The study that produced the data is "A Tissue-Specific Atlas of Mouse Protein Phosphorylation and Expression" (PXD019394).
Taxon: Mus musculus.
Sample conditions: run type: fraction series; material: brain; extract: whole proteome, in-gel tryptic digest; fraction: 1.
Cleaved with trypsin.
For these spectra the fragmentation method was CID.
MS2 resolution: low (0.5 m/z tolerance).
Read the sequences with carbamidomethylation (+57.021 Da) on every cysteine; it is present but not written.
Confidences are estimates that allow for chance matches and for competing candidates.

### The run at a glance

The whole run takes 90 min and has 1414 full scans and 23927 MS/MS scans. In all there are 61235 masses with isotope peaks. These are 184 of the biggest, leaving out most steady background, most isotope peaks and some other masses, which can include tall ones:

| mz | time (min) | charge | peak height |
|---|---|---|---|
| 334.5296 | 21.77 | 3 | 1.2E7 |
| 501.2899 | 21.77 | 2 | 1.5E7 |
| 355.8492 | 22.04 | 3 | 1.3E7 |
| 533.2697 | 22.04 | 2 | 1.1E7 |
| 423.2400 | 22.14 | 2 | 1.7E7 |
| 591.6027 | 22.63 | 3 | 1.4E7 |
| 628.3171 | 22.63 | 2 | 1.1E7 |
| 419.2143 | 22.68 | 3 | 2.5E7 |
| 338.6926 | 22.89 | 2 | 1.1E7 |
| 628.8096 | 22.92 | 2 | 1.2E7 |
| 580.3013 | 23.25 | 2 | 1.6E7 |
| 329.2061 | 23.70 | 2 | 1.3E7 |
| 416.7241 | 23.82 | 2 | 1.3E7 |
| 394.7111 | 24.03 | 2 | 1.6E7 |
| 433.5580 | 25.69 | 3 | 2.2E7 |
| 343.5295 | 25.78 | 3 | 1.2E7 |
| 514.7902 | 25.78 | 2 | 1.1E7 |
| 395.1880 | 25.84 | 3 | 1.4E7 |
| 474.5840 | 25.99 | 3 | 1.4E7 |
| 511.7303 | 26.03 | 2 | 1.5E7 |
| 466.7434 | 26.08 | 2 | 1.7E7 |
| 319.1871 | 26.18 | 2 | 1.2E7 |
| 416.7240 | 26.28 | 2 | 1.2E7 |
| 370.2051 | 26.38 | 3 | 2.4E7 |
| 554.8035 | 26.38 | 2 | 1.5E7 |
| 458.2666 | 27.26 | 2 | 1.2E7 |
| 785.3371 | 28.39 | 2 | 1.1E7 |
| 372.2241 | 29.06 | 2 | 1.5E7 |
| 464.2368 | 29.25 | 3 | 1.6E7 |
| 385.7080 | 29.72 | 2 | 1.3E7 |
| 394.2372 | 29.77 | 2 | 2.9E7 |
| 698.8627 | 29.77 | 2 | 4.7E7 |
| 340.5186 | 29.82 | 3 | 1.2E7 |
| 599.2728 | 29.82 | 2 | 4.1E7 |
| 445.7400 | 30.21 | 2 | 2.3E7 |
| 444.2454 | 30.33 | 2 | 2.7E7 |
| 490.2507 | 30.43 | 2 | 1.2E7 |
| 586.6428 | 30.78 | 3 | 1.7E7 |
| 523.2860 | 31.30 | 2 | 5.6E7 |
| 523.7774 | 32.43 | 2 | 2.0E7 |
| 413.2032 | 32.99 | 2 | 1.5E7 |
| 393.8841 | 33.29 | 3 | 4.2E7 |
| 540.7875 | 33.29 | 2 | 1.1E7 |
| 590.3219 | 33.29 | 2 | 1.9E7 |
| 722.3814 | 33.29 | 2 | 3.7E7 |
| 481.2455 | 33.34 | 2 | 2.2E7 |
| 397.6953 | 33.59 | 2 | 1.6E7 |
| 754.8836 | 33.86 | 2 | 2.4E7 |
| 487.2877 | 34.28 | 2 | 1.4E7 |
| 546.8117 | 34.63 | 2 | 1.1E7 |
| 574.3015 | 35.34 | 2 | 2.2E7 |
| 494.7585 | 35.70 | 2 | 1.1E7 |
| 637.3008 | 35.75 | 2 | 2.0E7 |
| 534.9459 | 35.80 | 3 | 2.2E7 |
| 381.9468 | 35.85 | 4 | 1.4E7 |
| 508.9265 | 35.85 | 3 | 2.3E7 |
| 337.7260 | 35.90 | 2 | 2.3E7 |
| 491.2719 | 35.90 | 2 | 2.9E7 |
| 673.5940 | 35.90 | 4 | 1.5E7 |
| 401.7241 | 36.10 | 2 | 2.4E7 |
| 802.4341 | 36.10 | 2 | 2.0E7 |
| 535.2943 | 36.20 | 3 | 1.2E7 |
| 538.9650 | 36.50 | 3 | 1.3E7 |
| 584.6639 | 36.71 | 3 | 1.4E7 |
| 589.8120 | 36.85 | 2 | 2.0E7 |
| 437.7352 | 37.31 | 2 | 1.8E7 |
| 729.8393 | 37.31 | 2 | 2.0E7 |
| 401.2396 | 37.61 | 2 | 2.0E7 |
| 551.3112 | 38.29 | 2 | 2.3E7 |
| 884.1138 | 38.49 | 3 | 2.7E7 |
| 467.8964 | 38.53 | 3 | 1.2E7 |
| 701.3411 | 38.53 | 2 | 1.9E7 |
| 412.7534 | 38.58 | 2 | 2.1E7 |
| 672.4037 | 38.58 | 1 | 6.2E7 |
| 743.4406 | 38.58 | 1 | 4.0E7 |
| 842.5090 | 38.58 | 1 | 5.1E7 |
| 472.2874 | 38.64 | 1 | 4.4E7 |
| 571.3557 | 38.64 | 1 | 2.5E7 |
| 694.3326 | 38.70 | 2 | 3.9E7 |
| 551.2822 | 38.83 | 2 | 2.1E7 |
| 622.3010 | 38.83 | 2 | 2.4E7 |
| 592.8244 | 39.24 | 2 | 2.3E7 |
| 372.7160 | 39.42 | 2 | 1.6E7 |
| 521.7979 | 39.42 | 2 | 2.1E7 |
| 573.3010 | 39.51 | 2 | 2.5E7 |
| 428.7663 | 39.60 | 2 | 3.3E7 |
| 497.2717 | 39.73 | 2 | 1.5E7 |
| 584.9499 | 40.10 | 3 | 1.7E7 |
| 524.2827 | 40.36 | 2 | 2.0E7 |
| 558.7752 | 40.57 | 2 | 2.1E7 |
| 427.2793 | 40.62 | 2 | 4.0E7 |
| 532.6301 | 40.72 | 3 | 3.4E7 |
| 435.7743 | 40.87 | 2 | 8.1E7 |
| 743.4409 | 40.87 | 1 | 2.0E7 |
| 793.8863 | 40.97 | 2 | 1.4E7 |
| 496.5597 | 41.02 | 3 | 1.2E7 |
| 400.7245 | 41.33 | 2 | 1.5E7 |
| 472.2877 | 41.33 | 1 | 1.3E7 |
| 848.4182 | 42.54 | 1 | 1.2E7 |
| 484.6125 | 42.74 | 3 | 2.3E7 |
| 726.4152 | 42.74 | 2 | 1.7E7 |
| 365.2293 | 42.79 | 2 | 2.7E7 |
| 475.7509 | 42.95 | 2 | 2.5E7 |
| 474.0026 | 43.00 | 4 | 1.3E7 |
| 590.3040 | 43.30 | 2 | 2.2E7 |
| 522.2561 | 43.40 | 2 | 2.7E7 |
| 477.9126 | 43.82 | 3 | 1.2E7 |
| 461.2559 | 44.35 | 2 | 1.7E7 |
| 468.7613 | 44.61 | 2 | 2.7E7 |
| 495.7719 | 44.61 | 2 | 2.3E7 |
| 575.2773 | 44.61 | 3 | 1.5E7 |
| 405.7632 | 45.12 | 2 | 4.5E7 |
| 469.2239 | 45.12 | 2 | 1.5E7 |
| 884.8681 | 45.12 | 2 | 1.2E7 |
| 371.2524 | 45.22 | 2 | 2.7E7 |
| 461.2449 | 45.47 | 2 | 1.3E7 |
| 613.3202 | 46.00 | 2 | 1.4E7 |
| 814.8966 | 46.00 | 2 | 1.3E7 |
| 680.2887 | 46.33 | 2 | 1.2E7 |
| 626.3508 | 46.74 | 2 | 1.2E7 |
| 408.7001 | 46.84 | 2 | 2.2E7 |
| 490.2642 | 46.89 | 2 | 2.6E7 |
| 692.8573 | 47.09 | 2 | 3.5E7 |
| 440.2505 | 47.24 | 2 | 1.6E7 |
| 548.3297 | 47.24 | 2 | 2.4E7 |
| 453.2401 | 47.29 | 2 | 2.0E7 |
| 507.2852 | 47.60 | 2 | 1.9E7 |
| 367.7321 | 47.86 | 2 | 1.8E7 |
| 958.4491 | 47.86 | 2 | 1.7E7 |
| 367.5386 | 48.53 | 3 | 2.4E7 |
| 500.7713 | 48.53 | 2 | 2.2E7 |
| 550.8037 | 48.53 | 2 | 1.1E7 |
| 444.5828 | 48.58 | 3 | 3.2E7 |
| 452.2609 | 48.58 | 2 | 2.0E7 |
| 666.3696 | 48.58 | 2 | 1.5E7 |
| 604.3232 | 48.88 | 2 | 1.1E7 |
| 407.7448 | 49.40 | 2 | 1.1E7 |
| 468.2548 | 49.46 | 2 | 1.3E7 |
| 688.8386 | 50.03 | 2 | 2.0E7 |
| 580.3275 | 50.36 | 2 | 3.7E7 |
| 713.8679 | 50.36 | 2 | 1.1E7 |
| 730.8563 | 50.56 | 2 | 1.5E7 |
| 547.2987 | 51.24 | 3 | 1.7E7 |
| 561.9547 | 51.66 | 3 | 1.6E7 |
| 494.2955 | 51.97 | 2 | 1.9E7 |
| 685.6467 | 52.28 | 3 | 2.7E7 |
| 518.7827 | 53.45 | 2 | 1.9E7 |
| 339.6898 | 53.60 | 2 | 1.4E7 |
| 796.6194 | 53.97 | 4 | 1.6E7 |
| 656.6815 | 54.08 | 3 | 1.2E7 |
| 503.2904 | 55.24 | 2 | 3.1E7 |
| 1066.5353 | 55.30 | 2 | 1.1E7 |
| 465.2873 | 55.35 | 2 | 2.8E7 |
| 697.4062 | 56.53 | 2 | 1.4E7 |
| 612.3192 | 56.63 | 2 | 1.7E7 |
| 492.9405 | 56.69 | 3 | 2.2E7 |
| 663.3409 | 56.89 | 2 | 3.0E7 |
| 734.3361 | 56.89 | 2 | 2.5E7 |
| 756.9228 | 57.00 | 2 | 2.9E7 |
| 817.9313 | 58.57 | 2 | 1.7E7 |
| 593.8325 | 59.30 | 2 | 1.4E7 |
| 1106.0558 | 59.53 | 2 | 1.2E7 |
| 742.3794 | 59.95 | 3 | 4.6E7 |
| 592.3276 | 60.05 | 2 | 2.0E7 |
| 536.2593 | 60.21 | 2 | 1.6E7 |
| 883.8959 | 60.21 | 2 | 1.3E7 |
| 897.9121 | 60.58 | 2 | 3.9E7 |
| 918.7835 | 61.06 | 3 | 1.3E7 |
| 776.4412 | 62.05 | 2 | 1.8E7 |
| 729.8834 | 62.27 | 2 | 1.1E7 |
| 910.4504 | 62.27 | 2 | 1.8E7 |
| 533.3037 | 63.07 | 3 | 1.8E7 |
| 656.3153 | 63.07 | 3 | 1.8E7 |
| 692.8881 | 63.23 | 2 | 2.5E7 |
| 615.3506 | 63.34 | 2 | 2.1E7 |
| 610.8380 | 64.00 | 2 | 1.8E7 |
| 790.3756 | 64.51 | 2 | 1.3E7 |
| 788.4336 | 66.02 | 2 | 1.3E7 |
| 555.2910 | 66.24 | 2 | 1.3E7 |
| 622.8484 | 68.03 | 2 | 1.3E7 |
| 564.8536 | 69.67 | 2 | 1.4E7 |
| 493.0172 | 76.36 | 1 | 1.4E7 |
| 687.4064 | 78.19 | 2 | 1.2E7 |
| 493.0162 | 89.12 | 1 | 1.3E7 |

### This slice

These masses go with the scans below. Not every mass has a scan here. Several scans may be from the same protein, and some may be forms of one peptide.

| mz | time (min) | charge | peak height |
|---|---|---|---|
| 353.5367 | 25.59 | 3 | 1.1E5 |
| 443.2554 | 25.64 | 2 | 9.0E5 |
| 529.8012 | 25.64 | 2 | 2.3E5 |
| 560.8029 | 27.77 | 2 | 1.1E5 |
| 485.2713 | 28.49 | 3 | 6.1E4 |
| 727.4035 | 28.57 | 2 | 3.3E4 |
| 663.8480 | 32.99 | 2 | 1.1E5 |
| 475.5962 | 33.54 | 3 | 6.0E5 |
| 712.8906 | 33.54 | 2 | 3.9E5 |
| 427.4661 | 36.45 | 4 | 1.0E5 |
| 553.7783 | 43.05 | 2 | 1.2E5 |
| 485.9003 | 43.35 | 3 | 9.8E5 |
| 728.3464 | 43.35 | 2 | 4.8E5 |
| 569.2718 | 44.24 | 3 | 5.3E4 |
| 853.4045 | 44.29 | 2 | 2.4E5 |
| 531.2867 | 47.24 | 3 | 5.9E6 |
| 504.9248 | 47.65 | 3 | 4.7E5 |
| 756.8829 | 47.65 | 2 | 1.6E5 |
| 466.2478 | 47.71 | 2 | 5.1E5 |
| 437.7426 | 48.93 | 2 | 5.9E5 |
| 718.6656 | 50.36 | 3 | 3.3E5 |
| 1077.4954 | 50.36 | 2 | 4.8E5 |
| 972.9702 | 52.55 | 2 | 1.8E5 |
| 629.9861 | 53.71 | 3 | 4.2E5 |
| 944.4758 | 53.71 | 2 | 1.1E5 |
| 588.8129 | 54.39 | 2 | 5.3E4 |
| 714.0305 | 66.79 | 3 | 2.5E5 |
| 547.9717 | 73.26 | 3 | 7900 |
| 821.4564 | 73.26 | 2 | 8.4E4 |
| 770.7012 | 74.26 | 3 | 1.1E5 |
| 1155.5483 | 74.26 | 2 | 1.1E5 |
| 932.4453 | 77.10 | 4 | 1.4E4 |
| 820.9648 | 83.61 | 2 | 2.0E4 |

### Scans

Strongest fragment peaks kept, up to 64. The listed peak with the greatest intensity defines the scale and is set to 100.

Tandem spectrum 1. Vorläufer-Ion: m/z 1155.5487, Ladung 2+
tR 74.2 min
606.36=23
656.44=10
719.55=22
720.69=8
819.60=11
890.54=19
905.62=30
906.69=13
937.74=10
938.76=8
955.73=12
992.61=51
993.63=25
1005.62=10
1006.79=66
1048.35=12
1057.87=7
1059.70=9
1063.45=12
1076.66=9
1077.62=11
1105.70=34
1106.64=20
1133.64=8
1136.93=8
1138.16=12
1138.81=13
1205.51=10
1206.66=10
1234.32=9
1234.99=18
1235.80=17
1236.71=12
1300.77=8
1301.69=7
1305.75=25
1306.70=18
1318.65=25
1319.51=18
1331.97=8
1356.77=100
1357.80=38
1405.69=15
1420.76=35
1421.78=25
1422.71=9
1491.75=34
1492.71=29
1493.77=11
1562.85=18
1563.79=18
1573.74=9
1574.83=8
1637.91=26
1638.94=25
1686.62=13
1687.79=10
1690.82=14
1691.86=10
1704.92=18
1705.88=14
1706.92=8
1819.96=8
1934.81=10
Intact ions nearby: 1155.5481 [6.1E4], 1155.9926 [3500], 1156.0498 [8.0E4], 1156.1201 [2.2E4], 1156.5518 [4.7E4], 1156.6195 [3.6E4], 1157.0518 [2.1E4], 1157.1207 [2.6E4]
Ions assigned:
606.36	y5
719.55	y6
905.62	y7
992.61	y8
1105.70	y9
1305.75	y11
1420.76	y12
1491.75	y13
1562.85	y14
1690.82	y15
1819.96	y16
1048.35	y18++
819.60	b7
890.54	b8
1005.62	b9
1076.66	b10
1205.51	b11
1318.65	b12
1405.69	b13
1704.92	b15
1300.77	b12-H2O
1573.74	b14-H2O
720.69	y6 M+1
906.69	y7 M+1
993.63	y8 M+1
1106.64	y9 M+1
1206.66	b11 M+1
1306.70	y11 M+1
1319.51	b12 M+1
1421.78	y12 M+1
1492.71	y13 M+1
1563.79	y14 M+1
1691.86	y15 M+1
1705.88	b15 M+1
Candidates: {"SQQFEQAADAELSWITETQK": 0.99}
Source protein: Dystonin (Dst, Q91ZU6)

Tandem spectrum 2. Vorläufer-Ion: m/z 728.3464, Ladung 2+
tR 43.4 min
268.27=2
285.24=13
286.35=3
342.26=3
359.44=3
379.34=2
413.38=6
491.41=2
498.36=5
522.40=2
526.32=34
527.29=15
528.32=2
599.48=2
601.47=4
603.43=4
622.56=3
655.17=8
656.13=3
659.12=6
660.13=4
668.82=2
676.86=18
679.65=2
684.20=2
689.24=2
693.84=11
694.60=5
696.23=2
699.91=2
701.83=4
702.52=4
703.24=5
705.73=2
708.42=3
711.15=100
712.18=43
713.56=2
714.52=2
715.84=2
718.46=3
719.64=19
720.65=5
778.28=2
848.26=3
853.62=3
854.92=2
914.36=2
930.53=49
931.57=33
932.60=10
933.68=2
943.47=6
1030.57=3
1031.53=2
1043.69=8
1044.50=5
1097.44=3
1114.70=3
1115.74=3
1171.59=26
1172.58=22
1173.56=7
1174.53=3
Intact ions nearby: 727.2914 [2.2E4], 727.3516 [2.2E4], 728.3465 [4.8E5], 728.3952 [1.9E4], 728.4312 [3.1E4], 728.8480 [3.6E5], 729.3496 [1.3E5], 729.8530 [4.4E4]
Ions assigned:
359.44	y3
603.43	y5
718.46	y6
930.53	y8
1043.69	y9
522.40	y9++
1114.70	y10
1171.59	y11
285.24	b2
413.38	b4
526.32	b5
853.62	b8
498.36	a5
719.64	precursor-H2O++
527.29	b5 M+1
931.57	y8 M+1
1044.50	y9 M+1
1172.58	y11 M+1
Candidates: {"FHGALPDDEDALR": 0.99}
Source protein: Dystonin (Dst, Q91ZU6)

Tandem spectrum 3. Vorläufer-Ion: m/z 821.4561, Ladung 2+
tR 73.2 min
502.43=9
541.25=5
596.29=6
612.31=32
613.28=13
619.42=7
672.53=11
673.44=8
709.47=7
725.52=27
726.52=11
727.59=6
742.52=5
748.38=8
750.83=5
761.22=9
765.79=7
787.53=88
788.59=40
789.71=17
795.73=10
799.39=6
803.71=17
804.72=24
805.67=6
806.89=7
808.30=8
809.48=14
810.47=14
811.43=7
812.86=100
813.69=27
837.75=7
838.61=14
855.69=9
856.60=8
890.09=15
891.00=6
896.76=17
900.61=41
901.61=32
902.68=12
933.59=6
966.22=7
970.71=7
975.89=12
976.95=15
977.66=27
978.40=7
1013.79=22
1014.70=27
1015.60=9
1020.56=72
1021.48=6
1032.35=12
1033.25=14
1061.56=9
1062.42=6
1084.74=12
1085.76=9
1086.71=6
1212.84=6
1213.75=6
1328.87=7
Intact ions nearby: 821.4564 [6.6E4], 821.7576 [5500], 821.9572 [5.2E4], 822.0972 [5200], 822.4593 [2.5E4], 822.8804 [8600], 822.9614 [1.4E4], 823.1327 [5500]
Ions assigned:
502.43	y4
672.53	y6
787.53	y7
900.61	y8
1013.79	y9
1084.74	y10
1212.84	y11
742.52	b7
855.69	b8
970.71	b9
541.25	b5-NH3
612.31	b6-NH3
725.52	b7-NH3
838.61	b8-NH3
812.86	precursor-H2O++
613.28	b6-NH3 M+1
726.52	b7-NH3 M+1
788.59	y7 M+1
1085.76	y10 M+1
1213.75	y11 M+1
Candidates: {"QSVDQALLN(deam)GLELLK": 0.95}
Source protein: Dystonin (Dst, Q91ZU6)

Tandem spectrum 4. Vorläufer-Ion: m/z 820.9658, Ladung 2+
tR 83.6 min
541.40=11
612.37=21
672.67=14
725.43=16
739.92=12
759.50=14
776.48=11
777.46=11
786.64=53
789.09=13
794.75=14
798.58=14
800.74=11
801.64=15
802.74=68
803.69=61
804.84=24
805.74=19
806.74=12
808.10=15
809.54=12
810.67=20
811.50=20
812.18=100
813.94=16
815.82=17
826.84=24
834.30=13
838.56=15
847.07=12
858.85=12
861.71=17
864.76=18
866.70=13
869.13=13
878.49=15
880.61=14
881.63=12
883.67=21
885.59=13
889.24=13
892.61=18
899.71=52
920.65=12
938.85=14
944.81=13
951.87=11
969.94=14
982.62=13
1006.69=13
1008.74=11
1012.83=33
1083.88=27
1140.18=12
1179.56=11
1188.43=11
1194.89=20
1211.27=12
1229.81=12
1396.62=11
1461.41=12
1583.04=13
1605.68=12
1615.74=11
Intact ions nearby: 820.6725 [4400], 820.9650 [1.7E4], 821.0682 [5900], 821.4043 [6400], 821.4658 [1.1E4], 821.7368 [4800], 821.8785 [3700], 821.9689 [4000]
Ions assigned:
672.67	y6
786.64	y7
899.71	y8
1012.83	y9
1083.88	y10
1194.89	y11-NH3
541.40	b5-NH3
612.37	b6-NH3
725.43	b7-NH3
838.56	b8-NH3
1008.74	b10-H2O
812.18	precursor-H2O++
Candidates: {"QSVDQALLNGLELLK": 0.90}
Source protein: Dystonin (Dst, Q91ZU6)

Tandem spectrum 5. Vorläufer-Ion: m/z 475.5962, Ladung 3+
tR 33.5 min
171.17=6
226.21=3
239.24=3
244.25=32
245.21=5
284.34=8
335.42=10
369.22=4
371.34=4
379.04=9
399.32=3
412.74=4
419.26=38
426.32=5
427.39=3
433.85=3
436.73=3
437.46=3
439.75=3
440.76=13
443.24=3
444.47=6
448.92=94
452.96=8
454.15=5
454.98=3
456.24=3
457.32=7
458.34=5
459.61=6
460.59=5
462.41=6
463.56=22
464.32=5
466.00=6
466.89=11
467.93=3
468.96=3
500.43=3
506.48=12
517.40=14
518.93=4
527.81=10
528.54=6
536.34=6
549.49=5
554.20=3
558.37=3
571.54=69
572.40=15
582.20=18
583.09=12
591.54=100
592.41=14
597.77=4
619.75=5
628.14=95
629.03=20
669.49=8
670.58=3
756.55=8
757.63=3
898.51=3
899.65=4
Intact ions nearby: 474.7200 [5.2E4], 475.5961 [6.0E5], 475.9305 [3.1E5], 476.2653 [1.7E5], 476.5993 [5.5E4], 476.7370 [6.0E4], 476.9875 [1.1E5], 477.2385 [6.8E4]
Ions assigned:
244.25	y2
572.40	y6
669.49	y7
335.42	y7++
463.56	y9++
527.81	y10++
571.54	y11++
628.14	y12++
419.26	y12+++
171.17	b2
284.34	b3
371.34	b4
500.43	b5
756.55	b7
379.04	b7++
591.54	b12++
226.21	y2-H2O
670.58	y7 M+1
757.63	b7 M+1
Candidates: {"GLLSEQKPVGGDPK": 0.99}
Source protein: Dystonin (Dst, Q91ZU6)

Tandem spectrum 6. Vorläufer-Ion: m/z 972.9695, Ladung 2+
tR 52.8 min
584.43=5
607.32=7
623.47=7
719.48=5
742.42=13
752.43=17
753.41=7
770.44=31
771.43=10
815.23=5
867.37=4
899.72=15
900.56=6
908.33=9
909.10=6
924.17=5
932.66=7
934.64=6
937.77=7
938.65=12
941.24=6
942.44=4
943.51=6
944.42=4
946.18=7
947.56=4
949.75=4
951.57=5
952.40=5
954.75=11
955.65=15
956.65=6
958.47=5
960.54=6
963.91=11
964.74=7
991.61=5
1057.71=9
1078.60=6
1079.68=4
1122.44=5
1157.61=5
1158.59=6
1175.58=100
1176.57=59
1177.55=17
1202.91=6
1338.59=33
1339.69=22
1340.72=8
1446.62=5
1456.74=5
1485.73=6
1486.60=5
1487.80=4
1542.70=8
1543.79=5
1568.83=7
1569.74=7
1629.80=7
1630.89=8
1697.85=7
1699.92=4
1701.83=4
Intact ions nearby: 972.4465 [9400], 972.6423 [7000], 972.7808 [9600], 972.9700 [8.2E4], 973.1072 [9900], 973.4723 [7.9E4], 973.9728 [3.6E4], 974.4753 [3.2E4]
Ions assigned:
719.48	y6
934.64	y8
991.61	y9
1078.60	y10
1175.58	y11
1338.59	y12
1485.73	y13
1542.70	y14
1629.80	y15
899.72	y17++
607.32	b6
770.44	b7
867.37	b8
1568.83	b15
1697.85	b16
1157.61	y11-H2O
1158.59	y11-NH3
752.43	b7-H2O
742.42	a7
963.91	precursor-H2O++
753.41	b7-H2O M+1
771.43	b7 M+1
1079.68	y10 M+1
1176.57	y11 M+1
1339.69	y12 M+1
1486.60	y13 M+1
1543.79	y14 M+1
1569.74	b15 M+1
Candidates: {"FPASGFYPSGSQTQIETK": 0.99}
Source protein: Dystonin (Dst, Q91ZU6)

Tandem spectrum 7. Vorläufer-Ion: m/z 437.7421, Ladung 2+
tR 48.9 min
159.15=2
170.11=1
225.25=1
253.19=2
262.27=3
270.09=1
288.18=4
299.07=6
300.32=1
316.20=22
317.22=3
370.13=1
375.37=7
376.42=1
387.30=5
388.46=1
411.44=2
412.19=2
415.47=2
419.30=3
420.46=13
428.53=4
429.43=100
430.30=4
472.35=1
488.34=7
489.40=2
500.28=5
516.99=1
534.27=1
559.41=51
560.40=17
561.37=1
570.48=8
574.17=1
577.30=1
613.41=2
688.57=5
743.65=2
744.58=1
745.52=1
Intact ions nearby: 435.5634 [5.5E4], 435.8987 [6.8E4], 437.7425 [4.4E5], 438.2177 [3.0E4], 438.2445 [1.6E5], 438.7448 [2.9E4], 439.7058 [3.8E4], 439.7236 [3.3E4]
Ions assigned:
262.27	y2
375.37	y3
488.34	y4
559.41	y5
688.57	y6
316.20	b2
387.30	b3
500.28	b4
613.41	b5
288.18	a2
376.42	y3 M+1
388.46	b3 M+1
489.40	y4 M+1
560.40	y5 M+1
Candidates: {"WEALLSR": 0.98}
Source protein: Dystonin (Dst, Q91ZU6)

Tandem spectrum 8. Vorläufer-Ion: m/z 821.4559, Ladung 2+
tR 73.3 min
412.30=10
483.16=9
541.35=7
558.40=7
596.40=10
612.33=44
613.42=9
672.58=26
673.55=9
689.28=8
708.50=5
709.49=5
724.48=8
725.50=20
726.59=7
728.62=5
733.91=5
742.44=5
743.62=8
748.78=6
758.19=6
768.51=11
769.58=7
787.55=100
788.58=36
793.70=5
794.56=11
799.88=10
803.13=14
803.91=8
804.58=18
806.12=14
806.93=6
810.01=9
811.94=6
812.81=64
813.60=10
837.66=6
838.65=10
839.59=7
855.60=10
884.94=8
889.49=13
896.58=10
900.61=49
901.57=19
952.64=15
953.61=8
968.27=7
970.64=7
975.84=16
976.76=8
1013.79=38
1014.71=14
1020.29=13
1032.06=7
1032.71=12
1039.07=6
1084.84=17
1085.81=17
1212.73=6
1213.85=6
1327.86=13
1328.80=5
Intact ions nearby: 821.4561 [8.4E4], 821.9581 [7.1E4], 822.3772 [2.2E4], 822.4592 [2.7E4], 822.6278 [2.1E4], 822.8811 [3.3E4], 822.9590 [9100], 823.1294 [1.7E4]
Same precursor as scan 3 and at about the same time. Recurring here: that scan's b8, b9, y6, y7, y8, y9, y10 and y11.
Ions assigned:
672.58	y6
787.55	y7
900.61	y8
1013.79	y9
1084.84	y10
1212.73	y11
1327.86	y12
558.40	b5
742.44	b7
855.60	b8
970.64	b9
412.30	b4-H2O
541.35	b5-NH3
612.33	b6-NH3
724.48	b7-H2O
725.50	b7-NH3
837.66	b8-H2O
952.64	b9-H2O
812.81	precursor-H2O++
613.42	b6-NH3 M+1
673.55	y6 M+1
726.59	b7-NH3 M+1
788.58	y7 M+1
901.57	y8 M+1
1014.71	y9 M+1
1213.85	y11 M+1
1328.80	y12 M+1
Candidates: {"QSVDQALLN(deam)GLELLK": 0.99}
Source protein: Dystonin (Dst, Q91ZU6)

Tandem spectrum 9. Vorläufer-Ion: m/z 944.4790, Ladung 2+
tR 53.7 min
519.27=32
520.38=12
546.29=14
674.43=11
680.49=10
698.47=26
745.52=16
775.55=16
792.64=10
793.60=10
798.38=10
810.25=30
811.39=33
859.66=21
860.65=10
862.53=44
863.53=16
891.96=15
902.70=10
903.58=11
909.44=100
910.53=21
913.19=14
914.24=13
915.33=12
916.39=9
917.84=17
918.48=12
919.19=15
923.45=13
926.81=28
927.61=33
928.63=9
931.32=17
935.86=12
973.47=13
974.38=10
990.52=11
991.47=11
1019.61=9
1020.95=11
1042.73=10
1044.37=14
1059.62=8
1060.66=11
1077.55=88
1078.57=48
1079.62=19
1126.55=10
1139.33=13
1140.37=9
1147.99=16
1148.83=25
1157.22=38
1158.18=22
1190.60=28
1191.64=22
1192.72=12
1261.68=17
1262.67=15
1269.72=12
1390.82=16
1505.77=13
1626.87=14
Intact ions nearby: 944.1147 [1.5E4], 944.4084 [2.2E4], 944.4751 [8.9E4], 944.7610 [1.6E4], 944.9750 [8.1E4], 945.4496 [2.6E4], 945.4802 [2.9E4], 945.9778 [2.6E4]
Ions assigned:
546.29	y4
674.43	y5
775.55	y6
862.53	y7
990.52	y8
1077.55	y9
1190.60	y10
1261.68	y11
1390.82	y12
1505.77	y13
810.25	y14++
859.66	y15++
909.44	y16++
698.47	b7
811.39	b8
1626.87	b15
973.47	y8-NH3
1059.62	y9-H2O
680.49	b7-H2O
793.60	b8-H2O
935.86	precursor-H2O++
863.53	y7 M+1
974.38	y8-NH3 M+1
1078.57	y9 M+1
1191.64	y10 M+1
1262.67	y11 M+1
Candidates: {"AVVLDEAISQSTQFHDK": 0.99}
Source protein: Dystonin (Dst, Q91ZU6)

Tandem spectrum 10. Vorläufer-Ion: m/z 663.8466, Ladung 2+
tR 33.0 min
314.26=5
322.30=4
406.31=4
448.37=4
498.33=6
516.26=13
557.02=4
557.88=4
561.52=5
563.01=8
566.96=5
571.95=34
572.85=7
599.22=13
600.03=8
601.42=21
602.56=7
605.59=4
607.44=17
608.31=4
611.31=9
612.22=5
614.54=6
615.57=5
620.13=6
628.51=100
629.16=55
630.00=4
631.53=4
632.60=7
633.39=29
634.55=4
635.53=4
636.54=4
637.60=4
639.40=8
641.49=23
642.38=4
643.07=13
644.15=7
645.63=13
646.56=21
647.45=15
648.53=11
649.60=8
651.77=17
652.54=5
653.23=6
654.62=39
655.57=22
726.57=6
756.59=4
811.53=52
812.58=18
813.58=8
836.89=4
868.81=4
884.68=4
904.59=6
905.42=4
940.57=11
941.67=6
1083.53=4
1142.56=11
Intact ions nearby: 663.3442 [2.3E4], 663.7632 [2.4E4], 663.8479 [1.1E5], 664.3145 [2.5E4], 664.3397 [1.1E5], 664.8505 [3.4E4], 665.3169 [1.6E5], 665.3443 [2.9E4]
Ions assigned:
601.42	y6
811.53	y8
406.31	y8++
940.57	y9
1142.56	y11
571.95	y11++
607.44	y12++
516.26	b5
1083.53	b11
563.01	y11-H2O++
498.33	b5-H2O
654.62	precursor-H2O++
602.56	y6 M+1
812.58	y8 M+1
941.67	y9 M+1
Candidates: {"LAN(deam)SEPIGTQAPK": 0.95}
Source protein: Dystonin (Dst, Q91ZU6)

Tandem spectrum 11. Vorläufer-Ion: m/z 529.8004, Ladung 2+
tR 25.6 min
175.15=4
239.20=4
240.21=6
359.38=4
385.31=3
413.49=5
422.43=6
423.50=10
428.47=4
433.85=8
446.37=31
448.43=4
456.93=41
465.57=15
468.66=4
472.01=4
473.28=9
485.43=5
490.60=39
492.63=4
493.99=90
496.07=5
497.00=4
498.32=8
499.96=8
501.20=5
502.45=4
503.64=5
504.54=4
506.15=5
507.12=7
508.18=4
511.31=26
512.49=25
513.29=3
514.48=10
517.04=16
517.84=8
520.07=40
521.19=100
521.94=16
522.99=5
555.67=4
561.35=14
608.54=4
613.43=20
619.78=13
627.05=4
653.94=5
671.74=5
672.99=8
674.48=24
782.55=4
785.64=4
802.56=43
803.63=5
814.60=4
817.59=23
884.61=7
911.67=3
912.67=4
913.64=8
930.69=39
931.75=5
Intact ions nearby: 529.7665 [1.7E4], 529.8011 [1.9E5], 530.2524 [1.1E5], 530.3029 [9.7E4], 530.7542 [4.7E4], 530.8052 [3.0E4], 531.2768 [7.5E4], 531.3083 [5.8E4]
Ions assigned:
175.15	y1
359.38	y3
446.37	y4
561.35	y5
674.48	y6
802.56	y7
930.69	y8
385.31	b3
498.32	b4
613.43	b5
884.61	b8
912.67	y8-H2O
913.64	y8-NH3
456.93	y8-H2O++
239.20	b2-H2O
240.21	b2-NH3
521.19	precursor-H2O++
803.63	y7 M+1
931.75	y8 M+1
Candidates: {"KQQLDSALR": 0.99}
Source protein: Dystonin (Dst, Q91ZU6)

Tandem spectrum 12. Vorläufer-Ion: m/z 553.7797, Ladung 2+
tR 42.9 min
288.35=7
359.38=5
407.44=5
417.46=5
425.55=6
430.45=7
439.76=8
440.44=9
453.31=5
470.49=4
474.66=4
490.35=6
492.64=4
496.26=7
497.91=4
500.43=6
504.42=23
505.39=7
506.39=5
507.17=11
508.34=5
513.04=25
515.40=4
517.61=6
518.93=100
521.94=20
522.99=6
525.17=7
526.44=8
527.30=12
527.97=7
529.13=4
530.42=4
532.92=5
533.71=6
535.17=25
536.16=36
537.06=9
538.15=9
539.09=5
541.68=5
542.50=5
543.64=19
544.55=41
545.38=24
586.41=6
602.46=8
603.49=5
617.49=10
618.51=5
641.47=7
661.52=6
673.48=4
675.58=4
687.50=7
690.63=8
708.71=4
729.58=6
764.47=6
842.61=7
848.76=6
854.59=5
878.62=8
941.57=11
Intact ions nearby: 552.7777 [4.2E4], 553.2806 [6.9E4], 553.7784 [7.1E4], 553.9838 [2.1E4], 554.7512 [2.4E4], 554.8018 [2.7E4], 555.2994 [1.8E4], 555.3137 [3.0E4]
Ions assigned:
288.35	y2
417.46	y3
504.42	y4
617.49	y5
764.47	y6
878.62	y7
439.76	y7++
490.35	b4
586.41	b5-NH3
673.48	b6-NH3
544.55	precursor-H2O++
505.39	y4 M+1
618.51	y5 M+1
Candidates: {"LDNM(ox)LSELR": 0.99}
Source protein: Dystonin (Dst, Q91ZU6)

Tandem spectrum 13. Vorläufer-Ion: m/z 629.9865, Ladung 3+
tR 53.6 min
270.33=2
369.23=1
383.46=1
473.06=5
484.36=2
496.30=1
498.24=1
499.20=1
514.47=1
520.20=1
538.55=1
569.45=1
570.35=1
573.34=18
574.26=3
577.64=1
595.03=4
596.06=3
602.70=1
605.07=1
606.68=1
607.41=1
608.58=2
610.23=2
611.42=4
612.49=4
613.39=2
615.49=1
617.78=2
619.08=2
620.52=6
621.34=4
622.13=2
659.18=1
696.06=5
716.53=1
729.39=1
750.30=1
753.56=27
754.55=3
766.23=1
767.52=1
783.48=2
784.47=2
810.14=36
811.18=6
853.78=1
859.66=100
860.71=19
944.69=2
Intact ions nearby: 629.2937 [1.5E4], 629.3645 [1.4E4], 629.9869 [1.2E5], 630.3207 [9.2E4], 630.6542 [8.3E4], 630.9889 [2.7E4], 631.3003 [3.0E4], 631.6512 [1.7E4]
Ions assigned:
696.06	y12++
753.56	y13++
810.14	y14++
859.66	y15++
573.34	y15+++
270.33	b3
Candidates: {"AVVLDEAISQSTQFHDK": 0.90}
Source protein: Dystonin (Dst, Q91ZU6)

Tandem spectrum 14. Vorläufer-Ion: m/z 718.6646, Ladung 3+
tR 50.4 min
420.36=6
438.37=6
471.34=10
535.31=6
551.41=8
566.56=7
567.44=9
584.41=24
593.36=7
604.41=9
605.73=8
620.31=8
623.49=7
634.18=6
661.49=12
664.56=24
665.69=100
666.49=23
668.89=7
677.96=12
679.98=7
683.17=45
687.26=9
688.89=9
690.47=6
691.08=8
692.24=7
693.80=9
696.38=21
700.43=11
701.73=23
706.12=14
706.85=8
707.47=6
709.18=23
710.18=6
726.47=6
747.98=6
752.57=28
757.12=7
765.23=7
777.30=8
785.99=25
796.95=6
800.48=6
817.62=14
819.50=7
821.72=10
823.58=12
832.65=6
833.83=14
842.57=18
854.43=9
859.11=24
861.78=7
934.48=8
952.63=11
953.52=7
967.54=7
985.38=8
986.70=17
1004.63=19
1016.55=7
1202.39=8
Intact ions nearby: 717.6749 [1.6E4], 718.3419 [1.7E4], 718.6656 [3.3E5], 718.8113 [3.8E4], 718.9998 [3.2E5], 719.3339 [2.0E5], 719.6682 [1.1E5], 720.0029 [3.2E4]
Ions assigned:
438.37	y3
551.41	y4
665.69	y5
752.57	y6
823.58	y7
952.63	y8
677.96	y12++
785.99	y14++
842.57	y15++
471.34	b5
584.41	b6
800.48	b8
1016.55	b10
859.11	b17++
420.36	y3-H2O
567.44	b6-NH3
696.38	b7-NH3
1004.63	b19++ or y18-H2O++
953.52	y8 M+1
Candidates: {"AGNDLIESSEGEEASNLQYK": 0.99}
Source protein: Dystonin (Dst, Q91ZU6)

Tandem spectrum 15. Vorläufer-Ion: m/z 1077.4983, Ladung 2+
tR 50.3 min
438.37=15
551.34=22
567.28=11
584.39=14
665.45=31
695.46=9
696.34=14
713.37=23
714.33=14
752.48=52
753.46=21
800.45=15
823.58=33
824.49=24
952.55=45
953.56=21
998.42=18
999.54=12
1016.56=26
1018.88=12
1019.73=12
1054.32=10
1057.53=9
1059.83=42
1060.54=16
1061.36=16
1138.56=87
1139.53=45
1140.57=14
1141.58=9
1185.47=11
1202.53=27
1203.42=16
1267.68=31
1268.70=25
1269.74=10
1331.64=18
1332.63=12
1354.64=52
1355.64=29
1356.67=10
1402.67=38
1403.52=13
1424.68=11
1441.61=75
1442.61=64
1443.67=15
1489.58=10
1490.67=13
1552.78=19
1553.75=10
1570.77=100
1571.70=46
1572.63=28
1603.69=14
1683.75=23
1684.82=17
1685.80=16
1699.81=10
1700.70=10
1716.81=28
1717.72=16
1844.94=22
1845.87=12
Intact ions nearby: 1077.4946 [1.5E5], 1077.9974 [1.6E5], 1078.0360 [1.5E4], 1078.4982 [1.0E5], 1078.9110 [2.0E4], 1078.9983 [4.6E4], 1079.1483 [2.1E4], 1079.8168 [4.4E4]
The same neutral mass as scan 14, at another charge and at about the same time. The peaks in common include scan 14's b8, b10, y3, y4, y5, y6, y7 and y8.
Ions assigned:
438.37	y3
551.34	y4
665.45	y5
752.48	y6
823.58	y7
952.55	y8
1138.56	y10
1267.68	y11
1354.64	y12
1441.61	y13
1570.77	y14
1683.75	y15
584.39	b6
713.37	b7
800.45	b8
1016.56	b10
1202.53	b12
1331.64	b13
1402.67	b14
1489.58	b15
1603.69	b16
1716.81	b17
1844.94	b18
1424.68	y13-NH3
1552.78	y14-H2O
567.28	b6-NH3
695.46	b7-H2O
696.34	b7-NH3
998.42	b10-H2O
1185.47	b12-NH3
1699.81	b17-NH3
714.33	b7 M+1
753.46	y6 M+1
953.56	y8 M+1
1139.53	y10 M+1
1203.42	b12 M+1
1268.70	y11 M+1
1332.63	b13 M+1
1355.64	y12 M+1
1403.52	b14 M+1
1442.61	y13 M+1
1571.70	y14 M+1
1684.82	y15 M+1
1700.70	b17-NH3 M+1
1717.72	b17 M+1
1845.87	b18 M+1
Candidates: {"AGNDLIESSEGEEASNLQYK": 0.99}
Source protein: Dystonin (Dst, Q91ZU6)

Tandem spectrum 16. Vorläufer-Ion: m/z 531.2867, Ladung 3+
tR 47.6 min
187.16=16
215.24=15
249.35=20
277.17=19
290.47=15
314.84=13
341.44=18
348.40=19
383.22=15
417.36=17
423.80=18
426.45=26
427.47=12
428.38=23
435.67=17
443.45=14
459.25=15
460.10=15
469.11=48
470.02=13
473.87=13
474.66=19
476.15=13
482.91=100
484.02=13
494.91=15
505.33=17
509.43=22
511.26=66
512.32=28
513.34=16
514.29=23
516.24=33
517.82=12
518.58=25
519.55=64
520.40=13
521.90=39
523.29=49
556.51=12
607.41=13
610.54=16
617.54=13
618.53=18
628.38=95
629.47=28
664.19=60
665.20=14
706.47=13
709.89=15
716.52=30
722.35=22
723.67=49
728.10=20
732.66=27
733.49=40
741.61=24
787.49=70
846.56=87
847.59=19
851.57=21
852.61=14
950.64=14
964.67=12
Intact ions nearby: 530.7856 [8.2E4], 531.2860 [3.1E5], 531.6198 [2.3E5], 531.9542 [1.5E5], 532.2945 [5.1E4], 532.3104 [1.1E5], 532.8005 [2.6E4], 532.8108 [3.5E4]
Ions assigned:
341.44	y3
428.38	y4
628.38	y6
741.61	y7
664.19	y12++
728.10	y13++
607.41	b5
722.35	b6
851.57	b7
426.45	b7++
964.67	b8
723.67	b13++
249.35	b2-NH3
482.91	b8++ or b13+++
629.47	y6 M+1
852.61	b7 M+1
Candidates: {"HKDIIDELVTSGHK": 0.99}
Source protein: Dystonin (Dst, Q91ZU6)

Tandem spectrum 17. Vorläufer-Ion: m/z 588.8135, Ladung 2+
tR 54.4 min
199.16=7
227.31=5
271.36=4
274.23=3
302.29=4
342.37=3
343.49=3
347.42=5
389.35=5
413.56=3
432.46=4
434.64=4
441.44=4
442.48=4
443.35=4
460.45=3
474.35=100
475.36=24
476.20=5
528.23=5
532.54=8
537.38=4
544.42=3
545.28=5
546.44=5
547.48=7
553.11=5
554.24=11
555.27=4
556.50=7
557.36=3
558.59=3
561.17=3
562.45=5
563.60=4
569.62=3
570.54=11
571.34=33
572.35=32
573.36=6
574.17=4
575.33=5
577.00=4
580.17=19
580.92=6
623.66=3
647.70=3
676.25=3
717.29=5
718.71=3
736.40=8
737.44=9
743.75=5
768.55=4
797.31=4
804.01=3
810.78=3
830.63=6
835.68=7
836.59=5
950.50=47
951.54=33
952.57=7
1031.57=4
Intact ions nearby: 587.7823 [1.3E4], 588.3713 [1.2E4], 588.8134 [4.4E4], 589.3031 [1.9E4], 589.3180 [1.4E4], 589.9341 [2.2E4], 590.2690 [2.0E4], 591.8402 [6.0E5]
Ions assigned:
347.42	y3
460.45	y4
736.40	y6
835.68	y7
950.50	y8
227.31	b2
342.37	b3
441.44	b4
830.63	b7
442.48	y4-H2O
570.54	b5-H2O
413.56	a4
580.17	precursor-H2O++
836.59	y7 M+1
951.54	y8 M+1
Candidates: {"LLDVM(ox)ELAEK": 0.99}
Source protein: Dystonin (Dst, Q91ZU6)

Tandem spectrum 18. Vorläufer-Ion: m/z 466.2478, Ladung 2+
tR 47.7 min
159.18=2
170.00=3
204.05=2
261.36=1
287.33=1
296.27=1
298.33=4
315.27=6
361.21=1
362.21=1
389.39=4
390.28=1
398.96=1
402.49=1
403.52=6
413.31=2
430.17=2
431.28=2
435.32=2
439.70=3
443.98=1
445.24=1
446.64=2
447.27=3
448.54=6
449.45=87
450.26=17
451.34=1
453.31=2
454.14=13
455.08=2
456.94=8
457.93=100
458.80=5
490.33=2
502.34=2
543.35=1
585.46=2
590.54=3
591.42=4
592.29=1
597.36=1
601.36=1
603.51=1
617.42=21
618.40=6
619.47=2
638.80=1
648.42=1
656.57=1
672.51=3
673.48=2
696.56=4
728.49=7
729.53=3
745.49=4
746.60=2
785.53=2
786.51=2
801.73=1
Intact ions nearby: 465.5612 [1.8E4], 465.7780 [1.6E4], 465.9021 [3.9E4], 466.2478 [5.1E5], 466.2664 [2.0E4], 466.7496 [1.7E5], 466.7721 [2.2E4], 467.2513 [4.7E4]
Ions assigned:
389.39	y3
502.34	y4
617.42	y5
745.49	y6
315.27	b2
430.17	b3
728.49	y6-NH3
298.33	b2-NH3
390.28	y3 M+1
618.40	y5 M+1
729.53	y6-NH3 M+1
746.60	y6 M+1
Candidates: {"WQDILEK": 0.98}
Source protein: Dystonin (Dst, Q91ZU6) (or a close relative)

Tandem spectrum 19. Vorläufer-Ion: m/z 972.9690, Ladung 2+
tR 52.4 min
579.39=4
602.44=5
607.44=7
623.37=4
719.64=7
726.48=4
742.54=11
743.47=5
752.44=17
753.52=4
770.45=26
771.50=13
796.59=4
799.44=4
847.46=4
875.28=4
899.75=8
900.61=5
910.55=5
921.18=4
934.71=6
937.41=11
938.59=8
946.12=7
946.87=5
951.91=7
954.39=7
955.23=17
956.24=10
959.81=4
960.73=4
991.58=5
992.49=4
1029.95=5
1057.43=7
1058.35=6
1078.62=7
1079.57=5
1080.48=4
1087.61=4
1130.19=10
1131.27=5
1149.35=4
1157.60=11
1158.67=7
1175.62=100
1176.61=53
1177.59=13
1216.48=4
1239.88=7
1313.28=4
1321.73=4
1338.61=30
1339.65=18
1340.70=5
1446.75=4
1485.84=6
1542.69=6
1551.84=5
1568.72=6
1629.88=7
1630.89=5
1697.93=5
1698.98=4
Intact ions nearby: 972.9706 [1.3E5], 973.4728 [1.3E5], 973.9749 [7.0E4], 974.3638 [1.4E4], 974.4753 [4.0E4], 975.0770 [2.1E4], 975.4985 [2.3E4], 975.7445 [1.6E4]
The same precursor as scan 6 and at about the same time. The peaks in common include that scan's y9, y10, y11, y12, y13, y14, y15 and y17++.
Ions assigned:
719.64	y6
847.46	y7
934.71	y8
991.58	y9
1078.62	y10
1175.62	y11
1338.61	y12
1485.84	y13
1542.69	y14
1629.88	y15
899.75	y17++
607.44	b6
770.45	b7
954.39	b9
1568.72	b15
1697.93	b16
1157.60	y11-H2O
1321.73	y12-NH3
752.44	b7-H2O
1551.84	b15-NH3
742.54	a7
753.52	b7-H2O M+1
771.50	b7 M+1
1079.57	y10 M+1
1176.61	y11 M+1
1339.65	y12 M+1
1630.89	y15 M+1
1698.98	b16 M+1
Candidates: {"FPASGFYPSGSQTQIETK": 0.99}
Source protein: Dystonin (Dst, Q91ZU6)

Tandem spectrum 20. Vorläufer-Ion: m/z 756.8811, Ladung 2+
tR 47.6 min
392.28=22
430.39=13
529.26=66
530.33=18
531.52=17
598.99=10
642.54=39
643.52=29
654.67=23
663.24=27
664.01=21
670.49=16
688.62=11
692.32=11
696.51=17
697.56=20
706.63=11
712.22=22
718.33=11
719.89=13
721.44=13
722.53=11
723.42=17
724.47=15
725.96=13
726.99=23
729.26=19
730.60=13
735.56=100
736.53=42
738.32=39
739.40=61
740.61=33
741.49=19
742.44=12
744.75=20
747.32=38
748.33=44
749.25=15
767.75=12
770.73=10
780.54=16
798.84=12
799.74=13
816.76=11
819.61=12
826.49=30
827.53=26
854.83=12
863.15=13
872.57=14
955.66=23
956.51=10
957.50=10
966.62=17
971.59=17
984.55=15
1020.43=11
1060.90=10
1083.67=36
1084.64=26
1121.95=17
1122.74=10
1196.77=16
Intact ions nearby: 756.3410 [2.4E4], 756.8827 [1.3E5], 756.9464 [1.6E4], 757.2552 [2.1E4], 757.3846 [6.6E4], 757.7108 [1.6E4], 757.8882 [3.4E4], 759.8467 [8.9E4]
Ions assigned:
392.28	y3
529.26	y4
642.54	y5
826.49	y7
955.66	y8
1083.67	y9
1196.77	y10
598.99	y10++
663.24	y11++
706.63	y12++
430.39	b4
984.55	b9
966.62	b9-H2O
748.33	precursor-H2O++
956.51	y8 M+1
1084.64	y9 M+1
Candidates: {"TSQLQEALLHCGR": 0.99}
Source protein: Dystonin (Dst, Q91ZU6)

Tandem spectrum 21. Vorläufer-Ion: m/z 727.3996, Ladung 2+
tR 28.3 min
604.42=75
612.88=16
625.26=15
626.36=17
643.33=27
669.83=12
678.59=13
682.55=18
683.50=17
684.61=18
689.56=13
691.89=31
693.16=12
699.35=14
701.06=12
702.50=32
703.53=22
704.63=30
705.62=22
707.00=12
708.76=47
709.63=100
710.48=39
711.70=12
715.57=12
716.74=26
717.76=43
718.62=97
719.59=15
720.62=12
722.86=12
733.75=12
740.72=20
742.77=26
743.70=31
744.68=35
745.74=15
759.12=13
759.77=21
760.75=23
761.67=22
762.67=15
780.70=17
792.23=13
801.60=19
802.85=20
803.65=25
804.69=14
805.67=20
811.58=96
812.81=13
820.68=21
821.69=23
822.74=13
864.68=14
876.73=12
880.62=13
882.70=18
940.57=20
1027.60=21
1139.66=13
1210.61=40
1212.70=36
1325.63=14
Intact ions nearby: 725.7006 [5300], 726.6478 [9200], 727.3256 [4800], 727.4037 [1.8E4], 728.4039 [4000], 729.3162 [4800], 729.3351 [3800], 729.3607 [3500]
Against scan 10, the neutral mass is about 127.11 Da heavier. Recurring here: scan 10's y8 and y9. Moved by the same mass: scan 10's b5 to 643.33 (b6 here), b11 to 1210.61 (b12 here).
Ions assigned:
811.58	y8
940.57	y9
1027.60	y10
1212.70	y12
1325.63	y13
643.33	b6
1139.66	b11
1210.61	b12
625.26	b6-H2O
626.36	b6-NH3
718.62	precursor-H2O++
Candidates: {"KLANSEPIGTQAPK": 0.90}
Source protein: Dystonin (Dst, Q91ZU6)

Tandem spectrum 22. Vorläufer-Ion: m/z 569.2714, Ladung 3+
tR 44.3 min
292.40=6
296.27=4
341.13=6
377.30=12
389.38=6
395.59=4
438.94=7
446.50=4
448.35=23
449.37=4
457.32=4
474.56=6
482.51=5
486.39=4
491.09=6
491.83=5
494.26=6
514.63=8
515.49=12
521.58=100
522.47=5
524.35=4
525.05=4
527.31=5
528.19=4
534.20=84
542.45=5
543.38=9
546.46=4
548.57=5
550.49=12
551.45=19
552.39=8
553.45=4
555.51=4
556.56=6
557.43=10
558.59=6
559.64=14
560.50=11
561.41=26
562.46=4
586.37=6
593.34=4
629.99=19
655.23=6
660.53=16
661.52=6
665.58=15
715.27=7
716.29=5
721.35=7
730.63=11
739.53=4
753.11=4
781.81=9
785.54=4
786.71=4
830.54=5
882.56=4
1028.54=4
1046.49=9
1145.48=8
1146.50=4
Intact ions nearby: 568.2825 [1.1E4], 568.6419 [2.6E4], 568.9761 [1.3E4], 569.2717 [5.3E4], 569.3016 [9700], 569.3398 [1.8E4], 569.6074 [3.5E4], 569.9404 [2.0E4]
Ions assigned:
377.30	y3
448.35	y4
561.41	y5
660.53	y6
438.94	y8++
739.53	y13++
457.32	b4
586.37	b5
830.54	b7
1046.49	b9
1145.48	b10
629.99	b11++
665.58	b12++
543.38	y5-H2O
730.63	y13-H2O++
1028.54	b9-H2O
449.37	y4 M+1
562.46	y5 M+1
661.52	y6 M+1
1146.50	b10 M+1
Candidates: {"VEEVEEDSEVLATEK": 0.99}
Source protein: A-kinase anchor protein 12 (Akap12, Q9WTQ5)

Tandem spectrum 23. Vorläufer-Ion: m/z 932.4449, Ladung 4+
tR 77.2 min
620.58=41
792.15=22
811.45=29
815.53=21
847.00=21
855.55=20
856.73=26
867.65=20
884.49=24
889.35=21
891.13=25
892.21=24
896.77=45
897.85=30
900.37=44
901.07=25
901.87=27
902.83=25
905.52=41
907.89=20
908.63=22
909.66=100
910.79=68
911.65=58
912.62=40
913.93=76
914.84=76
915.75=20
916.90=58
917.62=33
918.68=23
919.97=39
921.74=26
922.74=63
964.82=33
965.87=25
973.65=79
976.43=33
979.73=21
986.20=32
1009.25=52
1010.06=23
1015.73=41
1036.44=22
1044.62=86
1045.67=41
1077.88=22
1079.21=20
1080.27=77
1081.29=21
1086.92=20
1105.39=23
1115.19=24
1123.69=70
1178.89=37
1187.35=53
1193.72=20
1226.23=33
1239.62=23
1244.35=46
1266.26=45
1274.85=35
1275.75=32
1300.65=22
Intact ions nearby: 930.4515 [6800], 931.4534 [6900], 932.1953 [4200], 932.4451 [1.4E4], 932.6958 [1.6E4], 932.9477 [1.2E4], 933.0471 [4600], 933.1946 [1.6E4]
Ions assigned:
905.52	y8
973.65	y17++
1009.25	y18++
1044.62	y19++
1080.27	y20++
1123.69	y21++
1187.35	y22++
792.15	y22+++
1244.35	y23++
1300.65	y24++
884.49	b7
1239.62	b11
891.13	b17++
Candidates: {"QQDVNWLGQGLIQSAAANTCTQGLEHDLDSVNSR selected as M+1": 0.85, "something unlisted": 0.15}
Source protein: Dystonin (Dst, Q91ZU6)

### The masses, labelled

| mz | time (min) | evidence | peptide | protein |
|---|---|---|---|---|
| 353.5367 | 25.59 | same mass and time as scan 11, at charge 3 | KQQLDSALR | Dst |
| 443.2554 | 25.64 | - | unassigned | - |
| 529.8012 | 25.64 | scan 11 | KQQLDSALR | Dst |
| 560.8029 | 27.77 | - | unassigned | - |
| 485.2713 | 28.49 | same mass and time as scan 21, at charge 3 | KLANSEPIGTQAPK | Dst |
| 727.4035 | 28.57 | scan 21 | KLANSEPIGTQAPK | Dst |
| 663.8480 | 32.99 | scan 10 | LAN(deam)SEPIGTQAPK | Dst |
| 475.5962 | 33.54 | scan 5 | GLLSEQKPVGGDPK | Dst |
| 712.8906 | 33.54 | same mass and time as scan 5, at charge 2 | GLLSEQKPVGGDPK | Dst |
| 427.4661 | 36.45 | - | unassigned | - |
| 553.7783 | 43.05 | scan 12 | LDNM(ox)LSELR | Dst |
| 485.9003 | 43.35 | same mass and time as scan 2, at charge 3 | FHGALPDDEDALR | Dst |
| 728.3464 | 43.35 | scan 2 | FHGALPDDEDALR | Dst |
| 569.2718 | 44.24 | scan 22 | VEEVEEDSEVLATEK | Akap12 |
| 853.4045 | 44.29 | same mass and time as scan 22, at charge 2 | VEEVEEDSEVLATEK | Akap12 |
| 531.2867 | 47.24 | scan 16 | HKDIIDELVTSGHK | Dst |
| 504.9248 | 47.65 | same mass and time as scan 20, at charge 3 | TSQLQEALLHCGR | Dst |
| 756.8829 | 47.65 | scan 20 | TSQLQEALLHCGR | Dst |
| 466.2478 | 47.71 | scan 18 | WQDILEK | Dst (or a close relative) |
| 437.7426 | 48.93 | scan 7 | WEALLSR | Dst |
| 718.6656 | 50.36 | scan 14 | AGNDLIESSEGEEASNLQYK | Dst |
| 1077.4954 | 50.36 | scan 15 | AGNDLIESSEGEEASNLQYK | Dst |
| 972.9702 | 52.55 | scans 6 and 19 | FPASGFYPSGSQTQIETK | Dst |
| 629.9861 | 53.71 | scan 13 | AVVLDEAISQSTQFHDK | Dst |
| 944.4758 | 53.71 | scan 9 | AVVLDEAISQSTQFHDK | Dst |
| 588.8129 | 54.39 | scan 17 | LLDVM(ox)ELAEK | Dst |
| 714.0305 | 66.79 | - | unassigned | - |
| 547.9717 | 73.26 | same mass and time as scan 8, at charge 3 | QSVDQALLN(deam)GLELLK | Dst |
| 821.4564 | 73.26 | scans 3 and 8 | QSVDQALLN(deam)GLELLK | Dst |
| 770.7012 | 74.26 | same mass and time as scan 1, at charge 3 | SQQFEQAADAELSWITETQK | Dst |
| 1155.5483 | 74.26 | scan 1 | SQQFEQAADAELSWITETQK | Dst |
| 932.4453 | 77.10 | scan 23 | QQDVNWLGQGLIQSAAANTCTQGLEHDLDSVNSR selected as M+1 | Dst |
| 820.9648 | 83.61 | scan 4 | QSVDQALLNGLELLK | Dst |

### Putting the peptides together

- Scans 1, 2, 3, 4, 5, 6, 7, 8, 9, 10, 11, 12, 13, 14, 15, 16, 17, 18, 19, 20, 21 and 23: 17 peptides of Dystonin (Dst, Q91ZU6). These scans cover residues 5270-5303, 5315-5327, 5413-5419, 5454-5467, 5487-5501, 5652-5671, 5703-5716, 5859-5875, 5975-5984, 6220-6233, 6262-6281, 6289-6295, 6300-6308, 6606-6614, 6769-6781 and 6946-6963 of its 7393 residues. 1 of the peptides could also come from a close relative.